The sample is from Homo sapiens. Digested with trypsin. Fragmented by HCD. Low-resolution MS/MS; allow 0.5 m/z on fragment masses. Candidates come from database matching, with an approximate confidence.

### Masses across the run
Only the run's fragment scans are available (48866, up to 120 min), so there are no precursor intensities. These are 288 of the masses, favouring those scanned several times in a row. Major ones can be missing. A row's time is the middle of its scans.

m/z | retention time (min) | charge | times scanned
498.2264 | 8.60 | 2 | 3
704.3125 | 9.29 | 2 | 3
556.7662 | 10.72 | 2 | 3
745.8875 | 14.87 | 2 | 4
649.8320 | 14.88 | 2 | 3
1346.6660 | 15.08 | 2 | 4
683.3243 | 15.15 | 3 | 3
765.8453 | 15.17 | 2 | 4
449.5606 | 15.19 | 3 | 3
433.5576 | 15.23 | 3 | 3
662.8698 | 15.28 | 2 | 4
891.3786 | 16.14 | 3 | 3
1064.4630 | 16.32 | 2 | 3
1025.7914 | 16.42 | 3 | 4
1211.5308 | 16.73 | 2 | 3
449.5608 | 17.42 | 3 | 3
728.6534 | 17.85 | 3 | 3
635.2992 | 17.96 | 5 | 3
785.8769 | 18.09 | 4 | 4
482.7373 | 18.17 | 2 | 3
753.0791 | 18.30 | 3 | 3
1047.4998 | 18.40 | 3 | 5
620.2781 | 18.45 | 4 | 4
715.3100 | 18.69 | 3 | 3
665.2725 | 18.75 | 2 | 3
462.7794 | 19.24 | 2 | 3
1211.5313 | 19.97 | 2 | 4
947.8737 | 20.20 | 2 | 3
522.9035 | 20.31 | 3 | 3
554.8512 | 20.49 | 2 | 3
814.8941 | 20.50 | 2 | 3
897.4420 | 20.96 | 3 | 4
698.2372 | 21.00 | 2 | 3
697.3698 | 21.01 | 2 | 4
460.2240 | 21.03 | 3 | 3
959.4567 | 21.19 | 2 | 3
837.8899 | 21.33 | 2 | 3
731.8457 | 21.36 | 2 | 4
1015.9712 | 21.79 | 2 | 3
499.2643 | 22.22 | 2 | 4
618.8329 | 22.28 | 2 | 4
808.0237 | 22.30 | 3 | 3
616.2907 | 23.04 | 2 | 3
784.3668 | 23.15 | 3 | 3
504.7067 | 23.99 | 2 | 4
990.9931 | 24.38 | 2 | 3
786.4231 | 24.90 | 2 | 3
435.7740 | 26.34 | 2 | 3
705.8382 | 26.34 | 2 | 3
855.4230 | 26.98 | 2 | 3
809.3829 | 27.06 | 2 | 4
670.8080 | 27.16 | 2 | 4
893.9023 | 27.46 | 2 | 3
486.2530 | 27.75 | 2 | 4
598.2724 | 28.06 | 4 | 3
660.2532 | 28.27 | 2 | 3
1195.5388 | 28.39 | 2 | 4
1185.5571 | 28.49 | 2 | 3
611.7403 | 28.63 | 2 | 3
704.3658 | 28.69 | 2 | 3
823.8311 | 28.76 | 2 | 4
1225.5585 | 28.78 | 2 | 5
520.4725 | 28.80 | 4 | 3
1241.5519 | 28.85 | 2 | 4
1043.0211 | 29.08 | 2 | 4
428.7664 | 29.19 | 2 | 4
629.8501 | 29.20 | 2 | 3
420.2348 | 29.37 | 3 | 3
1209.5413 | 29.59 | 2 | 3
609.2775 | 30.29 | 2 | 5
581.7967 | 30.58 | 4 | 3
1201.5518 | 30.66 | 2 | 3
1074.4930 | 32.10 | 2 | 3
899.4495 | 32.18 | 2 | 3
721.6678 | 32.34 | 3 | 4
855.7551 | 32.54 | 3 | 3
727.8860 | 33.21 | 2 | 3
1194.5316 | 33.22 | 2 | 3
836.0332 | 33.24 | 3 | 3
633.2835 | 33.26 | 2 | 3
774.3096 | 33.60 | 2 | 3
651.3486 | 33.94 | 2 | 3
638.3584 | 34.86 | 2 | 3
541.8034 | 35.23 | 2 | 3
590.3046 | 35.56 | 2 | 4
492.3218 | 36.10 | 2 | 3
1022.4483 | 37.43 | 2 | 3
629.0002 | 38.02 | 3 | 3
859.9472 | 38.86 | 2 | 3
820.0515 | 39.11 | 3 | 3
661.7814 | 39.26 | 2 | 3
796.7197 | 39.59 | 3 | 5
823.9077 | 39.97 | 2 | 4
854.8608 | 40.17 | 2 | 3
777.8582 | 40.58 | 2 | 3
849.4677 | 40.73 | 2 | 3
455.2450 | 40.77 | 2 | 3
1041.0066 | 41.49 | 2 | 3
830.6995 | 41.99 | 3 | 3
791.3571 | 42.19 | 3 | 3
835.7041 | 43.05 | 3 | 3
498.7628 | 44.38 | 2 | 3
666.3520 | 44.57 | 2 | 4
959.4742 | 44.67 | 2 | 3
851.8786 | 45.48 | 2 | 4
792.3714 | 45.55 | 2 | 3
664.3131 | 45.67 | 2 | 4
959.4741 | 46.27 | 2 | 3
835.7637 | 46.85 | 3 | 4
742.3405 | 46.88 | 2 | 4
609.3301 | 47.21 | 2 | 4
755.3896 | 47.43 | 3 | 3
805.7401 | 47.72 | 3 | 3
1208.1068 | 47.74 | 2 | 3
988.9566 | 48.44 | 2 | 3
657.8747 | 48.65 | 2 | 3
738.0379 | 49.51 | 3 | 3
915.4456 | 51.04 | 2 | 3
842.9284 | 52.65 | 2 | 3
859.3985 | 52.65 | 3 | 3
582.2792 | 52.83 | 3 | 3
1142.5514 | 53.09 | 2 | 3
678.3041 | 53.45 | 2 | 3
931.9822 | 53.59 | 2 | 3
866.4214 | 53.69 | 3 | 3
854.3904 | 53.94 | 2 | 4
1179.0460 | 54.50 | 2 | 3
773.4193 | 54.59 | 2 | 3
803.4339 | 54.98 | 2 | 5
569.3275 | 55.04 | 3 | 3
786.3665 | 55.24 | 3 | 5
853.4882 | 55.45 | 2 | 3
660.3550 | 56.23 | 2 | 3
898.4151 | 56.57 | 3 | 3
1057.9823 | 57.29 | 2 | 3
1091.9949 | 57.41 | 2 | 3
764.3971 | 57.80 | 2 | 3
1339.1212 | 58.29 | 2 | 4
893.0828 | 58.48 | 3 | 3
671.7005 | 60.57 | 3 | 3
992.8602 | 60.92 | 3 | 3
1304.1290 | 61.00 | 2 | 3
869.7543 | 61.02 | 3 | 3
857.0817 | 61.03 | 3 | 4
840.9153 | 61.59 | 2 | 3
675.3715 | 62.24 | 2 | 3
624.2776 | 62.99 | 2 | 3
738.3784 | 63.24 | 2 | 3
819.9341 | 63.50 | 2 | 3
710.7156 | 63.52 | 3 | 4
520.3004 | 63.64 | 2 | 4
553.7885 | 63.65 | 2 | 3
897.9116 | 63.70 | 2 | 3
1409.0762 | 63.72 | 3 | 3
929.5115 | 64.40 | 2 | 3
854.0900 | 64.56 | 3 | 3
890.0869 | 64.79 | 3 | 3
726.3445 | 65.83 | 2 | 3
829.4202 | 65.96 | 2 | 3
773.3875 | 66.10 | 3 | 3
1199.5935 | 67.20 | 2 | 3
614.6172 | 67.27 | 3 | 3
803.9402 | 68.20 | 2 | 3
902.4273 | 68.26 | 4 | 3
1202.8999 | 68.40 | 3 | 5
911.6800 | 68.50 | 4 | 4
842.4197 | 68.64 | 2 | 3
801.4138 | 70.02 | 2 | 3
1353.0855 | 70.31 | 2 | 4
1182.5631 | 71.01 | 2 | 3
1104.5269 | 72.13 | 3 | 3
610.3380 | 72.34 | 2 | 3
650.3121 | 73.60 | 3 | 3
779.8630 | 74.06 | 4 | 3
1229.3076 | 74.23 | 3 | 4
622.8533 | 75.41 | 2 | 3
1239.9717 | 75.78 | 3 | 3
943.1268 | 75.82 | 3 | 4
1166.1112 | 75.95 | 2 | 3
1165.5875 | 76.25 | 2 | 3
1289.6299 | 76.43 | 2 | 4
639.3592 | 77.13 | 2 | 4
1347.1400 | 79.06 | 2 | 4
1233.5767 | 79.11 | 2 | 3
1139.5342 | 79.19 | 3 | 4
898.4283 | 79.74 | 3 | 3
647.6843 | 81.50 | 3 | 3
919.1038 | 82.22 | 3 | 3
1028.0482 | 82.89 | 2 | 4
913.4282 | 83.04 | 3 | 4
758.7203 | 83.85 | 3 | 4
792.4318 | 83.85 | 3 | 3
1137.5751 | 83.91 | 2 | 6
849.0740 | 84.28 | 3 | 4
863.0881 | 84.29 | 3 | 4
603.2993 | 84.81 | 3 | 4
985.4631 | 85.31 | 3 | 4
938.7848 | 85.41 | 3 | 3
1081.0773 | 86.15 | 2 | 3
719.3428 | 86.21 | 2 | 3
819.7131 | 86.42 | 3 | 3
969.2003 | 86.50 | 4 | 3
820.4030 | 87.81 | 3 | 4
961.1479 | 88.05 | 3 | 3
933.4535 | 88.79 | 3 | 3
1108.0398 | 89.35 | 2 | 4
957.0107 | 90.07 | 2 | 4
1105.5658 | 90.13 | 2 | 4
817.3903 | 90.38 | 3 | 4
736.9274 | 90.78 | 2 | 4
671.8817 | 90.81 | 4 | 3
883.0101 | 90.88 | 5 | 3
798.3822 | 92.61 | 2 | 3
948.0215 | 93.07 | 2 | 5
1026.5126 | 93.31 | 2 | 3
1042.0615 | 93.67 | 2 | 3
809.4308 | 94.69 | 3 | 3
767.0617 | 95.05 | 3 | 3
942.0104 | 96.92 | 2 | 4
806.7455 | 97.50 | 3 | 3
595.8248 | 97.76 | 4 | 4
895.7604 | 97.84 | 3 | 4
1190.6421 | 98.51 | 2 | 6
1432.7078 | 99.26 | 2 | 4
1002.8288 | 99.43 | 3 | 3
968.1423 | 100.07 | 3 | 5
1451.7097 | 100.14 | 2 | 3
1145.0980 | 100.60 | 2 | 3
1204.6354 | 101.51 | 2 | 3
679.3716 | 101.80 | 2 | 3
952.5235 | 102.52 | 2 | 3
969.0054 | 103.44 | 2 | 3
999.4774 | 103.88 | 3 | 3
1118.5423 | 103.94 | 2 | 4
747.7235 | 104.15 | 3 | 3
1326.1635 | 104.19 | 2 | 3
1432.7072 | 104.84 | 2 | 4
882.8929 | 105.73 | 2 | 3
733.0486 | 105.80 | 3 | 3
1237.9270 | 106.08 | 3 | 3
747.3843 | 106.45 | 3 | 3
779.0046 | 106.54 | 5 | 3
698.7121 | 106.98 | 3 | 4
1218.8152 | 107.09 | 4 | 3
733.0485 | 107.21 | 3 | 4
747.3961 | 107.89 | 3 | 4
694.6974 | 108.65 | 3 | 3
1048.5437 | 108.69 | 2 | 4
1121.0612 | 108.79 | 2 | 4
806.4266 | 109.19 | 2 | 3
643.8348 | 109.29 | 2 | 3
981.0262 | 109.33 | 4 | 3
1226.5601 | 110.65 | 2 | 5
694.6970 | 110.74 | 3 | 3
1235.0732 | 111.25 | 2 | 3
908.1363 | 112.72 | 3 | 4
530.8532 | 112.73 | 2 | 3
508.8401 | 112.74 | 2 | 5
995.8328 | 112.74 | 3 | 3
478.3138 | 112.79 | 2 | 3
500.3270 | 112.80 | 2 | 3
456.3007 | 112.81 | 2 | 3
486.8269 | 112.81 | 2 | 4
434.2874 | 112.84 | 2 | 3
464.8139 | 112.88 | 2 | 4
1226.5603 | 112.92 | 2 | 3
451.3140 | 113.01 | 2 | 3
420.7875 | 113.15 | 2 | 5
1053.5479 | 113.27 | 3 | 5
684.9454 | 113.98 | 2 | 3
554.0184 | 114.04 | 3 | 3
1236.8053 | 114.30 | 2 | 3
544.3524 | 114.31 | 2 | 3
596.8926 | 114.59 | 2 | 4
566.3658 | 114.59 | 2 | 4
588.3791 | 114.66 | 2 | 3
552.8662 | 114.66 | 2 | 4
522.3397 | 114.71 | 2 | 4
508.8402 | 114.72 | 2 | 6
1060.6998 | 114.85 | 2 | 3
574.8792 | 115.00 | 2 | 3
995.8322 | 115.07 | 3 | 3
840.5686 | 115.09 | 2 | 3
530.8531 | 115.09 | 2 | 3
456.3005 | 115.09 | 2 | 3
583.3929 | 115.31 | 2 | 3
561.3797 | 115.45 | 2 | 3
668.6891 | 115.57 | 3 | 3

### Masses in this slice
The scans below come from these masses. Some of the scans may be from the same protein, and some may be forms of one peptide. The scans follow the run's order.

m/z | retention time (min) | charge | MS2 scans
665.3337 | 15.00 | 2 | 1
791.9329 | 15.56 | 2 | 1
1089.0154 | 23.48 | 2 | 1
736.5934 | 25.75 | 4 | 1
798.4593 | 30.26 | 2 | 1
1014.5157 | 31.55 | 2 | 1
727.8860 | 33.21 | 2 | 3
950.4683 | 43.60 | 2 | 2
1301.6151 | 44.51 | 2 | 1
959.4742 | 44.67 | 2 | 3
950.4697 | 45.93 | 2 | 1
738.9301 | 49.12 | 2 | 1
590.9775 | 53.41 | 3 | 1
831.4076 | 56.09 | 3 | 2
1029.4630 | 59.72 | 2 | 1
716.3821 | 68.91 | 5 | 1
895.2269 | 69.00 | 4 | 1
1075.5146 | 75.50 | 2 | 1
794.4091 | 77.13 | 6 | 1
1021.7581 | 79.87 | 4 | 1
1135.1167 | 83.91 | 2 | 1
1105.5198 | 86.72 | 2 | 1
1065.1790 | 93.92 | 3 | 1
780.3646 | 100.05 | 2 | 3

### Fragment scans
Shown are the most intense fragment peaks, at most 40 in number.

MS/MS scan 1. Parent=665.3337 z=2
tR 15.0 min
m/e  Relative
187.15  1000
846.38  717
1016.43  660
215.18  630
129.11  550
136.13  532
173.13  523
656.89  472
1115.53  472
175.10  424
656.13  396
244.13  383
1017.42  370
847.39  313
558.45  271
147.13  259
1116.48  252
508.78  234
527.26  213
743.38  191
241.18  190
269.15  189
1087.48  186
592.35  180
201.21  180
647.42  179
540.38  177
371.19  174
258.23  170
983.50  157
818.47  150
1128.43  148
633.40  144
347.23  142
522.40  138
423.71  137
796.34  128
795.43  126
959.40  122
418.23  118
Proposed peptide: TLVGICSEHQSR - 90%
Source protein: Protein unc-45 homolog A (UNC45A, Q9H3U1)
What each peak is: y1 = 175.10; a2 = 187.15; b2 = 215.18; y2-H2O = 244.13; b4 = 371.19; y7++ = 423.71; y9++ = 508.78; y4 = 527.26; y10++ = 558.45; parent-H2O++ = 656.13; y6 = 743.38; y7 = 846.38; y7 isotope = 847.39; y8 = 959.40; y9 = 1016.43; y9 isotope = 1017.42; y10 = 1115.53; y10 isotope = 1116.48

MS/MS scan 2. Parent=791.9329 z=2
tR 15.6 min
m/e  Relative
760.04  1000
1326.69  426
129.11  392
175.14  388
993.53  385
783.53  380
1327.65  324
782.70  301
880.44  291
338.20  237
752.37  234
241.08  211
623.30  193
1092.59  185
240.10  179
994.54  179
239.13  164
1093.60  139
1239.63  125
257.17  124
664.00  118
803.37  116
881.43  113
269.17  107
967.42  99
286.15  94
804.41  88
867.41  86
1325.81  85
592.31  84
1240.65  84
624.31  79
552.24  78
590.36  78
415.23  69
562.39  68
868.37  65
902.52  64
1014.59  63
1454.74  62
Proposed peptide: KQSFVLKEGVEYR - 99%
Source protein: Rho GDP-dissociation inhibitor 1 (ARHGDIA, P52565)
What each peak is: y1 = 175.14; b2-H2O = 239.13; b2-NH3 = 240.10; b2 = 257.17; y2 = 338.20; a5 = 562.39; b5 = 590.36; y5 = 623.30; y5 isotope = 624.31; y11++ = 664.00; y6 = 752.37; parent-H2O++ = 782.70; y7 = 880.44; y7 isotope = 881.43; y8 = 993.53; y8 isotope = 994.54; y9 = 1092.59; y9 isotope = 1093.60; y10 = 1239.63; y10 isotope = 1240.65; y11 = 1326.69; y11 isotope = 1327.65; y12 = 1454.74

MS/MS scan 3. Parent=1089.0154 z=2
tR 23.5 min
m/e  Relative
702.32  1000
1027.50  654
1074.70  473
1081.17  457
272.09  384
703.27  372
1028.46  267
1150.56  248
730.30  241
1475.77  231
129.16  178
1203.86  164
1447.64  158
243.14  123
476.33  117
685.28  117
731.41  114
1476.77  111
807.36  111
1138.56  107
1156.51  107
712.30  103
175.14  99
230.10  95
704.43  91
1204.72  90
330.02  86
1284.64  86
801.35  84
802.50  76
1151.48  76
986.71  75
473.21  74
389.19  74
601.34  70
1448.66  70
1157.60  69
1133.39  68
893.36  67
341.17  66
Proposed peptide: LEETKEYQEPEVPESNQK - 99%
Source protein: Dual specificity protein kinase TTK (TTK, P33981)
What each peak is: y1-H2O = 129.16; b2 = 243.14; y3 = 389.19; b4 = 473.21; y4 = 476.33; b5 = 601.34; y6-NH3 = 685.28; y6 = 702.32; y6 isotope = 703.27; b6-H2O = 712.30; b6 = 730.30; b6 isotope = 731.41; y7 = 801.35; b7 = 893.36; y9 = 1027.50; y9 isotope = 1028.46; b9-NH3 = 1133.39; y10-H2O = 1138.56; b9 = 1150.56; b9 isotope = 1151.48; y10 = 1156.51; y10 isotope = 1157.60; y11 = 1284.64; y12 = 1447.64; y12 isotope = 1448.66; b12 = 1475.77; b12 isotope = 1476.77

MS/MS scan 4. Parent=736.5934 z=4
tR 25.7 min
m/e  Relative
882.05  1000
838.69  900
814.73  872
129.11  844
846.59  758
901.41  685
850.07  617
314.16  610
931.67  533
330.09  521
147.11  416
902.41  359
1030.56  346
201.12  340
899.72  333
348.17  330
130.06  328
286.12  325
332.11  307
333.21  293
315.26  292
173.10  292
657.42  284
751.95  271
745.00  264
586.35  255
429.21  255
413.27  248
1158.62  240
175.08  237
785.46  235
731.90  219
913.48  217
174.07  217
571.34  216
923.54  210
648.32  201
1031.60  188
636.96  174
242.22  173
Proposed peptide: not identified

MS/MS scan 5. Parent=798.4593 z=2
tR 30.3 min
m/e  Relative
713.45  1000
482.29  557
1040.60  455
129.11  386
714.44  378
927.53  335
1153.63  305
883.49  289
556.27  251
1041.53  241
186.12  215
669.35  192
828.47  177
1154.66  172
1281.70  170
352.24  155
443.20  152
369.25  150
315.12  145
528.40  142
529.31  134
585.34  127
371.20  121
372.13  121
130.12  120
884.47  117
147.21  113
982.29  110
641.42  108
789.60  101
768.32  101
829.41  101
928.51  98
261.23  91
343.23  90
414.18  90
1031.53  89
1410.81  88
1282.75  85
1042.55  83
Proposed peptide: GKEGAIIVDPARELK - 99%
Source protein: Protein unc-45 homolog A (UNC45A, Q9H3U1)
What each peak is: y1-H2O = 129.11; y1 = 147.21; b2 = 186.12; b3 = 315.12; y3-H2O = 371.20; b4 = 372.13; b5 = 443.20; a6 or y4-NH3 = 528.40; b6 = 556.27; y12++ or a7 = 641.42; b7 = 669.35; y6 = 713.45; y6 isotope = 714.44; b8 = 768.32; parent-H2O++ = 789.60; y7 = 828.47; y7 isotope = 829.41; b9 = 883.49; b9 isotope = 884.47; y8 = 927.53; y8 isotope = 928.51; y9 = 1040.60; y9 isotope = 1041.53; y10 = 1153.63; y10 isotope = 1154.66; y12 = 1281.70; y12 isotope = 1282.75; y13 = 1410.81

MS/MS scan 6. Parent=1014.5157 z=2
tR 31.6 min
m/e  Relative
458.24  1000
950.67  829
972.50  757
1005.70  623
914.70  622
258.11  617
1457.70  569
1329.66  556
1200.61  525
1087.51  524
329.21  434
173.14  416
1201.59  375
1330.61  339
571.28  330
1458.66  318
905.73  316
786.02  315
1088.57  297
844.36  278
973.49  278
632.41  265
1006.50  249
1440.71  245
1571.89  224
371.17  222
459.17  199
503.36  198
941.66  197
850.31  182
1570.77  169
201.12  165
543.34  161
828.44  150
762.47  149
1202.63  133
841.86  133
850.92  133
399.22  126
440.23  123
Proposed peptide: SIQEIQELDKDD[-18.0106]ESLRK - 40%; alternatively SIQEIQELDKD[-18.0106]DESLRK - 40%
Too few site-determining ions to place the modification firmly.
Source protein: Rho GDP-dissociation inhibitor 1 (ARHGDIA, P52565)
What each peak is for the first candidate: a2 = 173.14; b2 = 201.12; b3 = 329.21; y3-NH3 = 399.22; b4-H2O = 440.23; b4 = 458.24; b4 isotope = 459.17; y4 = 503.36; a5 = 543.34; b5 = 571.28; y5 = 632.41; y13++ = 786.02; b7 = 828.44; y7 = 844.36; y14++ = 850.31; y15++ = 914.70; b16++ or b8 = 941.66; y8 = 972.50; y8 isotope = 973.49; parent-H2O++ = 1005.70; y9 = 1087.51; y9 isotope = 1088.57; y10 = 1200.61; y10 isotope = 1201.59; y11 = 1329.66; y11 isotope = 1330.61; y12-NH3 = 1440.71; y12 = 1457.70; y12 isotope = 1458.66; y13 = 1570.77

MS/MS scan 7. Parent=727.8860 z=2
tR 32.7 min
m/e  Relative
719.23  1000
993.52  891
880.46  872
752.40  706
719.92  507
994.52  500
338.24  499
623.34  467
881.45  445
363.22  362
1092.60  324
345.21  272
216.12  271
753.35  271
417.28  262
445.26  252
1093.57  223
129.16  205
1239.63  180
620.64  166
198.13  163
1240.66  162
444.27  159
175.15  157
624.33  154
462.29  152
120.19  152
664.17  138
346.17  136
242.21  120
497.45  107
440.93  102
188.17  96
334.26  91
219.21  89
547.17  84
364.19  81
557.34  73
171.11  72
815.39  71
Against scan 2, the neutral mass is about 128.09 Da lighter. The peaks in common include that scan's y2, y5, y6, y7, y8, y9, y10 and y11++. Moved by the same mass: scan 2's b5 to 462.29 (b4 here).
Proposed peptide: QSFVLKEGVEYR - 99%
Source protein: Rho GDP-dissociation inhibitor 1 (ARHGDIA, P52565)
What each peak is: imm. F = 120.19; y1 = 175.15; a2 = 188.17; b2-H2O = 198.13; b2 = 216.12; y2 = 338.24; b3-H2O = 345.21; b3 = 363.22; b3 isotope = 364.19; y7++ = 440.93; b4-H2O = 444.27; b4-NH3 = 445.26; b4 = 462.29; y8++ = 497.45; b5-H2O = 557.34; y10++ = 620.64; y5 = 623.34; y5 isotope = 624.33; y11++ = 664.17; parent-H2O++ = 719.23; y6 = 752.40; y6 isotope = 753.35; b7-NH3 = 815.39; y7 = 880.46; y7 isotope = 881.45; y8 = 993.52; y8 isotope = 994.52; y9 = 1092.60; y9 isotope = 1093.57; y10 = 1239.63; y10 isotope = 1240.66

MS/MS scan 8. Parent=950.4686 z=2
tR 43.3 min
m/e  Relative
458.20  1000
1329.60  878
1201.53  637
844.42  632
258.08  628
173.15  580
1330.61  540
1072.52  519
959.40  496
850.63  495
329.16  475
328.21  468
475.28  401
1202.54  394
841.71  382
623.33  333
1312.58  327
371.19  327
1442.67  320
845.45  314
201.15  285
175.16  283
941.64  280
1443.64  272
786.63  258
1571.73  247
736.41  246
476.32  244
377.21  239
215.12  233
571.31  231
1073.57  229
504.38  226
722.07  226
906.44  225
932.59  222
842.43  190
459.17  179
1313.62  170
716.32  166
Proposed peptide: SIQEIQELDKD[-18.0106]DESLR - 40%; alternatively SIQEIQELDKDD[-18.0106]ESLR - 40%
Too few site-determining ions to place the modification firmly.
Source protein: Rho GDP-dissociation inhibitor 1 (ARHGDIA, P52565), if the peptide is right
What each peak is for the first candidate: a2 = 173.15; y1 = 175.16; b2 = 201.15; b3 = 329.16; b4 = 458.20; b4 isotope = 459.17; y4 = 504.38; b5 = 571.31; y6 = 716.32; y12++ = 722.07; y13++ = 786.63; y7 = 844.42; y7 isotope = 845.45; y14++ = 850.63; parent-H2O++ = 941.64; y8 = 959.40; y9 = 1072.52; y9 isotope = 1073.57; y10 = 1201.53; y10 isotope = 1202.54; y11-NH3 = 1312.58; y11-NH3 isotope = 1313.62; y11 = 1329.60; y11 isotope = 1330.61; y12 = 1442.67; y12 isotope = 1443.64; y13 = 1571.73

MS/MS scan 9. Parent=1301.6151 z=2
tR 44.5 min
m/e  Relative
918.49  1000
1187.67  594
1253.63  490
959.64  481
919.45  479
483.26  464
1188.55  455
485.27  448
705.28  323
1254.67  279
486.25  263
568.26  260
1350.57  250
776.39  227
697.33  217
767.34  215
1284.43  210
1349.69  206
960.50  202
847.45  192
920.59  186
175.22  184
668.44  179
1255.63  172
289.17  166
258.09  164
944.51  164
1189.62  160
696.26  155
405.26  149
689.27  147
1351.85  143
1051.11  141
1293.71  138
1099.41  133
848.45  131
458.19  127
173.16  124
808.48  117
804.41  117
Proposed peptide: GIDSEGHAANFVETEQIVHYNGSK - 90%
Source protein: Phosphatidylinositol-3-phosphatase SAC1 (SACM1L, Q9NTJ5)
What each peak is: a3 = 258.09; y4 = 405.26; y5 = 568.26; a7 = 668.44; b7 = 696.26; y6 = 705.28; b8 = 767.34; y7 = 804.41; y16++ = 918.49; y19++ = 1051.11; b11 = 1099.41

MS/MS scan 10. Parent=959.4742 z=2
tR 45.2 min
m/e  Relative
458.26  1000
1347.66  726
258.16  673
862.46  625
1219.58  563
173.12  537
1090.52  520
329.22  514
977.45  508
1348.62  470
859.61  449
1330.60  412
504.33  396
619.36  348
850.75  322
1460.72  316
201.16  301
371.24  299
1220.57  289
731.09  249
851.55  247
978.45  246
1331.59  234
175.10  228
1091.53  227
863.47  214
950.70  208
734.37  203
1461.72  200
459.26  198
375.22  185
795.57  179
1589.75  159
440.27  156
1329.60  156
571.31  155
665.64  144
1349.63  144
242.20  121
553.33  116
Proposed peptide: SIQEIQELDKDDESLR - 99%
Source protein: Rho GDP-dissociation inhibitor 1 (ARHGDIA, P52565)
What each peak is: a2 = 173.12; y1 = 175.10; b2 = 201.16; b3 = 329.22; y3 = 375.22; b4-H2O = 440.27; b4 = 458.26; b4 isotope = 459.26; y4 = 504.33; b5-H2O = 553.33; b5 = 571.31; y5 = 619.36; y12++ = 731.09; y6 = 734.37; y13++ = 795.57; y14++ = 859.61; y7 = 862.46; y7 isotope = 863.47; parent-H2O++ = 950.70; y8 = 977.45; y8 isotope = 978.45; y9 = 1090.52; y9 isotope = 1091.53; y10 = 1219.58; y10 isotope = 1220.57; y11-H2O = 1329.60; y11-NH3 = 1330.60; y11-NH3 isotope = 1331.59; y11 = 1347.66; y11 isotope = 1348.62; y12 = 1460.72; y12 isotope = 1461.72; y13 = 1589.75

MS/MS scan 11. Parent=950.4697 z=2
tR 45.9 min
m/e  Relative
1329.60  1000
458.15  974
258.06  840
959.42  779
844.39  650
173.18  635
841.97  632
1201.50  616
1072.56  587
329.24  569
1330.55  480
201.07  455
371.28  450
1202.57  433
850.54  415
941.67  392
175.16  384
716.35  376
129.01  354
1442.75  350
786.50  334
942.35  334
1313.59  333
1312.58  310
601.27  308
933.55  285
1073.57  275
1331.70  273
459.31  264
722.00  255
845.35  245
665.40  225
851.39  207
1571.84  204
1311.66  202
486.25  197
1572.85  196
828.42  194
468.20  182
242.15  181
Proposed peptide: SIQEIQELDKDDE[-18.0106]SLR - 45%; alternatively SIQEIQELDKDDES[-18.0106]LR - 40%
Too few site-determining ions to place the modification firmly.
Source protein: Rho GDP-dissociation inhibitor 1 (ARHGDIA, P52565)
What each peak is for the first candidate: a2 = 173.18; y1 = 175.16; b2 = 201.07; b3 = 329.24; b4 = 458.15; b4 isotope = 459.31; y4-H2O = 468.20; y4 = 486.25; y5 = 601.27; y11++ = 665.40; y6 = 716.35; y12++ = 722.00; y13++ = 786.50; b7 = 828.42; y7 = 844.39; y7 isotope = 845.35; y14++ = 850.54; parent-H2O++ = 941.67; y8 = 959.42; y9 = 1072.56; y9 isotope = 1073.57; y10 = 1201.50; y10 isotope = 1202.57; y11-H2O = 1311.66; y11-NH3 = 1312.58; y11 = 1329.60; y11 isotope = 1330.55; y12 = 1442.75; y13 = 1571.84; y13 isotope = 1572.85

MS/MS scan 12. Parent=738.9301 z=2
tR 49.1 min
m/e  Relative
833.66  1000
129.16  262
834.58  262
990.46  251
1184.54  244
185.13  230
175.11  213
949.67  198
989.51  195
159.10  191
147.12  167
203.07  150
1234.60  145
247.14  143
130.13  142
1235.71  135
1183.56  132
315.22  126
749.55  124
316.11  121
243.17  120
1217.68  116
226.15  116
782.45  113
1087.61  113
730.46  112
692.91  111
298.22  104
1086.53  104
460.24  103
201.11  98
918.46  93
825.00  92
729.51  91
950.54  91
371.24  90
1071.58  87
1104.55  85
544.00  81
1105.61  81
Proposed peptide: RASFITANGVSLLK - 99%
Source protein: Protein unc-45 homolog A (UNC45A, Q9H3U1)
What each peak is: a1 or y1-H2O = 129.16; y1 = 147.12; y2-NH3 = 243.17; b3-NH3 = 298.22; b3 = 315.22; y4 = 460.24; b7-H2O = 729.51; a8 = 833.66; b9 = 918.46; b11-H2O = 1086.53; b11-NH3 = 1087.61; b11 = 1104.55; b12 = 1217.68

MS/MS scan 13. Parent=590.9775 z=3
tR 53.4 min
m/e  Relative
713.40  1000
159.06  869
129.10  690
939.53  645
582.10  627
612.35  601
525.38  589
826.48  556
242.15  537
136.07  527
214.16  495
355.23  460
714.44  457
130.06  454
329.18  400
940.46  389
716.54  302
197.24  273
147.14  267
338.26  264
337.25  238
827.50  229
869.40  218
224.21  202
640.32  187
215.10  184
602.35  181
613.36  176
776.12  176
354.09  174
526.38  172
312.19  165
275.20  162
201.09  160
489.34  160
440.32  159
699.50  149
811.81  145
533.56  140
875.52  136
Proposed peptide: TDHLSWEWNLTIKK - 99%
Source protein: Rho GDP-dissociation inhibitor 1 (ARHGDIA, P52565)
What each peak is: y1-H2O = 129.10; y1 = 147.14; imm. W = 159.06; y2 = 275.20; b3 = 354.09; y4 = 489.34; y5 = 602.35; y6-NH3 = 699.50; y6 = 716.54; b7 = 869.40

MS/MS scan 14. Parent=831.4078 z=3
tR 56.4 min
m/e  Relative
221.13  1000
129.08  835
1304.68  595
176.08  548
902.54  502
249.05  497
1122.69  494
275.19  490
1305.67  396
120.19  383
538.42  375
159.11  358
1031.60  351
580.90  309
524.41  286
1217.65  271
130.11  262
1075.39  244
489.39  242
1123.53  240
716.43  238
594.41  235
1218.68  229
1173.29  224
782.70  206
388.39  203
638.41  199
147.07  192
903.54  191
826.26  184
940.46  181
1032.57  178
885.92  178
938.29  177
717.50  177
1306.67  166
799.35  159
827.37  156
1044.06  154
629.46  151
Compared with scan 13, the neutral mass is about 721.29 Da heavier. Shared peaks include that scan's y1, y2, y4 and y6. Shifted by that mass: that scan's b3 to 1075.39 (b9 here).
Proposed peptide: FTDDDKTDHLSWEWNLTIKK - 99%
Source protein: Rho GDP-dissociation inhibitor 1 (ARHGDIA, P52565)
What each peak is: imm. F = 120.19; y1-H2O = 129.08; y1 = 147.07; imm. W = 159.11; a2 = 221.13; b2 = 249.05; y2 = 275.19; y3 = 388.39; y4 = 489.39; b9++ = 538.42; b11-H2O++ = 629.46; b11++ = 638.41; y6 = 716.43; y19+++ or b19+++ = 782.70; y14++ = 885.92; y7 = 902.54; y7 isotope = 903.54; b8 = 938.29; y8 = 1031.60; y8 isotope = 1032.57; b17-H2O++ = 1044.06; b9 = 1075.39; y18++ = 1122.69; y19++ = 1173.29; y9 = 1217.65; y9 isotope = 1218.68; y10 = 1304.68; y10 isotope = 1305.67

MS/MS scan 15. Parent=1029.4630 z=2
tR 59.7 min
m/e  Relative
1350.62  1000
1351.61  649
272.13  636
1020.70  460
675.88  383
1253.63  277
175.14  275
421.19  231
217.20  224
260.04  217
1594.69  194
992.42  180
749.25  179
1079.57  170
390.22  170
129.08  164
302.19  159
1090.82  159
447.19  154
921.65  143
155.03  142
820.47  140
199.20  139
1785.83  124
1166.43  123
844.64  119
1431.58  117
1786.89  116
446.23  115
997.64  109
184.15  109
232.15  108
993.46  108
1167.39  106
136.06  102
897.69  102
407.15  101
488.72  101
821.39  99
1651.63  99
Proposed peptide: QMFGPFPSSSATAACNATNR - 90%
Source protein: Activating signal cointegrator 1 complex subunit 3 (ASCC3, Q8N3C0)
What each peak is: y1 = 175.14; a2 = 232.15; b2 = 260.04; y2-NH3 = 272.13; y3 or b3-NH3 = 390.22; b3 = 407.15; b4-H2O = 446.23; b4-NH3 = 447.19; y14++ = 675.88; y7 = 749.25; y8 = 820.47; y9 = 921.65; y10 = 992.42; y10 isotope = 993.46; parent-H2O++ = 1020.70; y11 = 1079.57; y12 = 1166.43; y12 isotope = 1167.39; y13 = 1253.63; y14 = 1350.62; y14 isotope = 1351.61; y16 = 1594.69; y17 or b17-NH3 = 1651.63

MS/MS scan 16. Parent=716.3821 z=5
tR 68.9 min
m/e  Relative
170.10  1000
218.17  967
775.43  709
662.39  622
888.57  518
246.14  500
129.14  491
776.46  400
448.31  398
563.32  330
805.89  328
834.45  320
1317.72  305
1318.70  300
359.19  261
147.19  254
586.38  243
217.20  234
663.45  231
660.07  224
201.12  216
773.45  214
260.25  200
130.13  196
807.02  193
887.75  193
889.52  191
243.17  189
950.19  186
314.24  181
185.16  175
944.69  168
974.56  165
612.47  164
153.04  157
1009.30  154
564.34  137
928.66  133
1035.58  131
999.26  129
Proposed peptide: NMLEAVHTIHQHGIVHSDLKPANFLIVDGMLK - 90%
Source protein: Dual specificity protein kinase TTK (TTK, P33981)
What each peak is: y1-H2O = 129.14; y1 = 147.19; a2 = 218.17; y2-NH3 = 243.17; b2 = 246.14; y2 = 260.25; b3 = 359.19; y4 = 448.31; y5 = 563.32; y5 isotope = 564.34; y6 = 662.39; y6 isotope = 663.45; y7 = 775.43; y7 isotope = 776.46; y8 = 888.57; y8 isotope = 889.52; y25+++ = 928.66; y26+++ = 974.56; y18++ = 999.26; y9 = 1035.58; y12 = 1317.72; y12 isotope = 1318.70

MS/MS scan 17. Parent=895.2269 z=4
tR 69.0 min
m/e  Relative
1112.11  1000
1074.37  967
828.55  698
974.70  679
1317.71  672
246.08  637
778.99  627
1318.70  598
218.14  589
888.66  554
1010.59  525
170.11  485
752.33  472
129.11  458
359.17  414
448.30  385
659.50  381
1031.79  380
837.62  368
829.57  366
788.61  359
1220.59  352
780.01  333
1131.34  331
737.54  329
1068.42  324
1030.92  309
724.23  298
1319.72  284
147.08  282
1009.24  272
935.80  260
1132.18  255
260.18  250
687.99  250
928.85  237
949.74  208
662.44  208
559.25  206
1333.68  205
The same neutral mass as scan 16, in a different charge state and at about the same time. The peaks in common include scan 16's b3, y1, y2, y4, y6, y8, y12 and y25+++.
Proposed peptide: NMLEAVHTIHQHGIVHSDLKPANFLIVDGMLK - 99%
Source protein: Dual specificity protein kinase TTK (TTK, P33981)
What each peak is: y1-H2O = 129.11; y1 = 147.08; a2 = 218.14; b2 = 246.08; y2 = 260.18; b3 = 359.17; y4 = 448.30; b5 = 559.25; y12++ = 659.50; y6 = 662.44; y15++ = 837.62; y8 = 888.66; y25+++ = 928.85; y17++ = 949.74; b18++ = 1010.59; y28+++ = 1030.92; b20++ = 1131.34; y11 = 1220.59; y12 = 1317.71; y12 isotope = 1318.70; y24-NH3++ = 1333.68

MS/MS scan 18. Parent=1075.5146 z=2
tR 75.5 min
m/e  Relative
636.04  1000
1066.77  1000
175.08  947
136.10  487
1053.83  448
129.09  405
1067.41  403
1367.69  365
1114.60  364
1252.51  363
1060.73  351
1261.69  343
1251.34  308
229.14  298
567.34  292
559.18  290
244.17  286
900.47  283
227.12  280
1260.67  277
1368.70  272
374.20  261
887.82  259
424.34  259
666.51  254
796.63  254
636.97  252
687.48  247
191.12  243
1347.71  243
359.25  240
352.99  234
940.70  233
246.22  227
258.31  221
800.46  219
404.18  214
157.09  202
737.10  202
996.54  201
Proposed peptide: SNCM[+15.9949]DCLD[-18.0106]RTNVIQSLLAR - 20%; alternatively SNCM[+15.9949]D[-18.0106]CLDRTNVIQSLLAR - 10%; alternatively S[-18.0106]NCM[+15.9949]DCLDRTNVIQSLLAR - 5%
Too few site-determining ions to place the modification firmly.
Source protein: Phosphatidylinositol-3-phosphatase SAC1 (SACM1L, Q9NTJ5), if the peptide is right
What each peak is for the first candidate: y1-H2O = 157.09; y1 = 175.08; y2-NH3 = 229.14; y2 = 246.22; y3 = 359.25; y5 = 559.18; y11++ = 636.04; y6 = 687.48; y7 = 800.46; y9-NH3 = 996.54; parent-H2O++ = 1066.77; parent-NH3++ = 1067.41; y10 = 1114.60; b11 = 1251.34; y12 = 1367.69; y12 isotope = 1368.70

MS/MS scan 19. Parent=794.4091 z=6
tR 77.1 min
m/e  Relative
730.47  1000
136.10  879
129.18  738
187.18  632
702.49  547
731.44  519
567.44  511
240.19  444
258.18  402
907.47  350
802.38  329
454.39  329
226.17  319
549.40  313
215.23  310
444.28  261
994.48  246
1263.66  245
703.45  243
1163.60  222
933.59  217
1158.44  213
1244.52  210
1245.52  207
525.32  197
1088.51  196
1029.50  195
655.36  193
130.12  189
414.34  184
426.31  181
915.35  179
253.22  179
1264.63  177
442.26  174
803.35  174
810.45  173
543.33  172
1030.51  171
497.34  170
Proposed peptide: no reliable match

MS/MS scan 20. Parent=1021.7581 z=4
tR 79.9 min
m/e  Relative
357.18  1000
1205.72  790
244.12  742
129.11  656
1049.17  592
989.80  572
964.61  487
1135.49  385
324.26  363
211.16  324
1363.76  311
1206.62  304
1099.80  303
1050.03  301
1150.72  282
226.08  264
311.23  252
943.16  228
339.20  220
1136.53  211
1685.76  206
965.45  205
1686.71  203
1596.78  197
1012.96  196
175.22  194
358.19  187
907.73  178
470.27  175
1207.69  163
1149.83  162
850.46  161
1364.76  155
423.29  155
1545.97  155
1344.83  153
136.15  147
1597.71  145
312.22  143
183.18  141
Proposed peptide: ENIIPLLVTSNSDQFLTTPDGDEKDITQDNSELKHR via the M+1 peak - 35%; alternatively ENIIPLLVTSNSDQ[+0.9840]FLTTPDGDEKDITQDNSELKHR - 30%; alternatively ENIIPLLVTSN[+0.9840]SDQFLTTPDGDEKDITQDNSELKHR - 15%
Source protein: Transmembrane anterior posterior transformation protein 1 homolog (TAPT1, Q6NXT6), if the peptide is right
What each peak is for the first candidate: y1 = 175.22; b2-H2O = 226.08; b2 = 244.12; b3-H2O = 339.20; b3 = 357.18; b3 isotope = 358.19; y3-NH3 = 423.29; b4 = 470.27; y16++ = 943.16; y18++ = 1049.17; y19++ = 1099.80; y30+++ = 1135.49; y20++ = 1149.83; y32+++ = 1205.72; y27++ = 1545.97

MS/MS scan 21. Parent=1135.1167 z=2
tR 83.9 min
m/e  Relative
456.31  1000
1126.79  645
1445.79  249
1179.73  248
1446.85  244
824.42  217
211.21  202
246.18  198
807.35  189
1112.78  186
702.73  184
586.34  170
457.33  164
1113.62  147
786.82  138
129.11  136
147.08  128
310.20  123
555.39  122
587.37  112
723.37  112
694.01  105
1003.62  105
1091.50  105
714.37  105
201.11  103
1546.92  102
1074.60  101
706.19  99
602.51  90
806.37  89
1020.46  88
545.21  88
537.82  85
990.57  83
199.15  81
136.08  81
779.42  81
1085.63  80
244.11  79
Proposed peptide: QISQEHTPVALEAYFVPLVK - 99%
Source protein: Serine/threonine-protein phosphatase 2A 65 kDa regulatory subunit A beta isoform (PPP2R1B, P30154)
What each peak is: y1-H2O = 129.11; imm. Y = 136.08; y1 = 147.08; y2 = 246.18; y4 = 456.31; y5 = 555.39; b5 = 586.34; b6-NH3 = 706.19; b6 = 723.37; b7-H2O = 806.37; b7-NH3 = 807.35; b7 = 824.42; b9-NH3 or b18-H2O++ = 1003.62; b9 = 1020.46; b10-NH3 = 1074.60; b10 = 1091.50; y13 = 1445.79; y13 isotope = 1446.85; y14 = 1546.92

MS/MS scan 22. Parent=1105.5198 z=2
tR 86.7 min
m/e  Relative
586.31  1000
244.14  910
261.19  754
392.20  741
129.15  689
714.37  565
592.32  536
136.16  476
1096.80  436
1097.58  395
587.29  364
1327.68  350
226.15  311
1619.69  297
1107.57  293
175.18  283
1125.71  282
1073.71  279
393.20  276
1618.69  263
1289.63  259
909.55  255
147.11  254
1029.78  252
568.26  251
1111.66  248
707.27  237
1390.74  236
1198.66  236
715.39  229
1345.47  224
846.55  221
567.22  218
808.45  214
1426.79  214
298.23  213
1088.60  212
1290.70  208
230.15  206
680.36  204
Proposed peptide: [+42.0106]-MESEDLSGRELTIDSIMNK - 90%
Source protein: Dual specificity protein kinase TTK (TTK, P33981)
What each peak is: y1-H2O = 129.15; y1 = 147.11; y2-NH3 = 244.14; y2 = 261.19; y3 = 392.20; y3 isotope = 393.20; y5 = 592.32; y6 = 707.27; y15++ = 846.55; parent-H2O++ = 1096.80; b11 = 1289.63; b11 isotope = 1290.70; b12 = 1390.74; b14 = 1618.69; b14 isotope = 1619.69

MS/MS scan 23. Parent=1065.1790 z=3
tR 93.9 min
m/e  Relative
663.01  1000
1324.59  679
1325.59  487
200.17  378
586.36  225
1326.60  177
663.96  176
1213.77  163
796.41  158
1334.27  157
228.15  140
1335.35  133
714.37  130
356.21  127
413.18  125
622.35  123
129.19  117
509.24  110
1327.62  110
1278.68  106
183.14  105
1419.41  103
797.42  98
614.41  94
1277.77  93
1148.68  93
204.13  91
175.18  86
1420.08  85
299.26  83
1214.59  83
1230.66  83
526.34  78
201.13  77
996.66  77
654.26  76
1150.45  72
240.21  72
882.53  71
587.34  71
Proposed peptide: NLQGLLQMAITAGSEEPDPPPEPMSEERR via the M+1 peak - 60%; alternatively NLQGLLQ[+0.9840]MAITAGSEEPDPPPEPMSEERR - 20%
A deamidated peptide is hard to tell from a heavier isotope of the unmodified one.
Source protein: Hsp70-binding protein 1 (HSPBP1, Q9NZL4), if the peptide is right
What each peak is for the first candidate: y1 = 175.18; a2 = 200.17; b2 = 228.15; b3 = 356.21; b4 = 413.18; b5-NH3 = 509.24; b5 = 526.34; y10++ = 614.41; b6-NH3 = 622.35; y11++ = 663.01; y18-H2O++ = 996.66; y22++ = 1213.77; y23++ = 1277.77; y11 = 1324.59; y11 isotope = 1325.59; y24++ = 1334.27; y26++ = 1419.41

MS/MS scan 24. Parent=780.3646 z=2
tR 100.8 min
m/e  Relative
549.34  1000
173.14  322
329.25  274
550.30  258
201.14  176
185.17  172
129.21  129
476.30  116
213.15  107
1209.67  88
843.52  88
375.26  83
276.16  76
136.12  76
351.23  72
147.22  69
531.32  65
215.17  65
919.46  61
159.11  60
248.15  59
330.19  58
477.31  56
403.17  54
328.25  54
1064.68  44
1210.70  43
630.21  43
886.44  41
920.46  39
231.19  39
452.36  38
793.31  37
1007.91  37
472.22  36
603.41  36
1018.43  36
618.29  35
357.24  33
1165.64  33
Proposed peptide: unknown

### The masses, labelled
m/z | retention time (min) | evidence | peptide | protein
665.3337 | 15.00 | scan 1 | TLVGICSEHQSR | UNC45A
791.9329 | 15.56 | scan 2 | KQSFVLKEGVEYR | ARHGDIA
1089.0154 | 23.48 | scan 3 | LEETKEYQEPEVPESNQK | TTK
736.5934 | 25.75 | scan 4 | no label | -
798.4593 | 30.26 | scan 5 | GKEGAIIVDPARELK | UNC45A
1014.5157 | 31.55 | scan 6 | SIQEIQELDKDD[-18.0106]ESLRK (site uncertain) | ARHGDIA
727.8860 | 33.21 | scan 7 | QSFVLKEGVEYR | ARHGDIA
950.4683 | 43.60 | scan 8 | SIQEIQELDKD[-18.0106]DESLR (only a guess) | ARHGDIA, if the peptide is right
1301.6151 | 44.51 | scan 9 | GIDSEGHAANFVETEQIVHYNGSK | SACM1L
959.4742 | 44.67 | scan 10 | SIQEIQELDKDDESLR | ARHGDIA
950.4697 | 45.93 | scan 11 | SIQEIQELDKDDE[-18.0106]SLR (site uncertain) | ARHGDIA
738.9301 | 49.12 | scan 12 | RASFITANGVSLLK | UNC45A
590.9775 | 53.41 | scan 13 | TDHLSWEWNLTIKK | ARHGDIA
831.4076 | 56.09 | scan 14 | FTDDDKTDHLSWEWNLTIKK | ARHGDIA
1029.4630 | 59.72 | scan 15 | QMFGPFPSSSATAACNATNR | ASCC3
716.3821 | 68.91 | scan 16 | NMLEAVHTIHQHGIVHSDLKPANFLIVDGMLK | TTK
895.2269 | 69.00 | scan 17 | NMLEAVHTIHQHGIVHSDLKPANFLIVDGMLK | TTK
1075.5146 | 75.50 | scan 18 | SNCM[+15.9949]DCLD[-18.0106]RTNVIQSLLAR (only a guess) | SACM1L, if the peptide is right
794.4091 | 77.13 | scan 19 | no label | -
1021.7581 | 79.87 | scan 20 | ENIIPLLVTSNSDQFLTTPDGDEKDITQDNSELKHR via the M+1 peak (only a guess) | TAPT1, if the peptide is right
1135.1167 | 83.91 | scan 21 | QISQEHTPVALEAYFVPLVK | PPP2R1B
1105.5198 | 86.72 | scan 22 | [+42.0106]-MESEDLSGRELTIDSIMNK | TTK
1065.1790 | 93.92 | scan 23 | NLQGLLQMAITAGSEEPDPPPEPMSEERR via the M+1 peak (uncertain) | HSPBP1, if the peptide is right
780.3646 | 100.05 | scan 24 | no label | -

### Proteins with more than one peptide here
- Scans 1, 5 and 12: 3 peptides of Protein unc-45 homolog A (UNC45A, Q9H3U1). These scans cover residues 218-229, 278-292 and 470-483 of its 944 residues.
- Scans 2, 6, 7, 10, 11, 13 and 14: 6 peptides of Rho GDP-dissociation inhibitor 1 (ARHGDIA, P52565). These scans cover residues 34-50, 99-111 and 181-200 of its 204 residues. Scan 8 may belong here too.
- Scans 3, 16, 17 and 22: 3 peptides of Dual specificity protein kinase TTK (TTK, P33981). These scans cover residues 1-19, 368-385 and 630-661 of its 857 residues.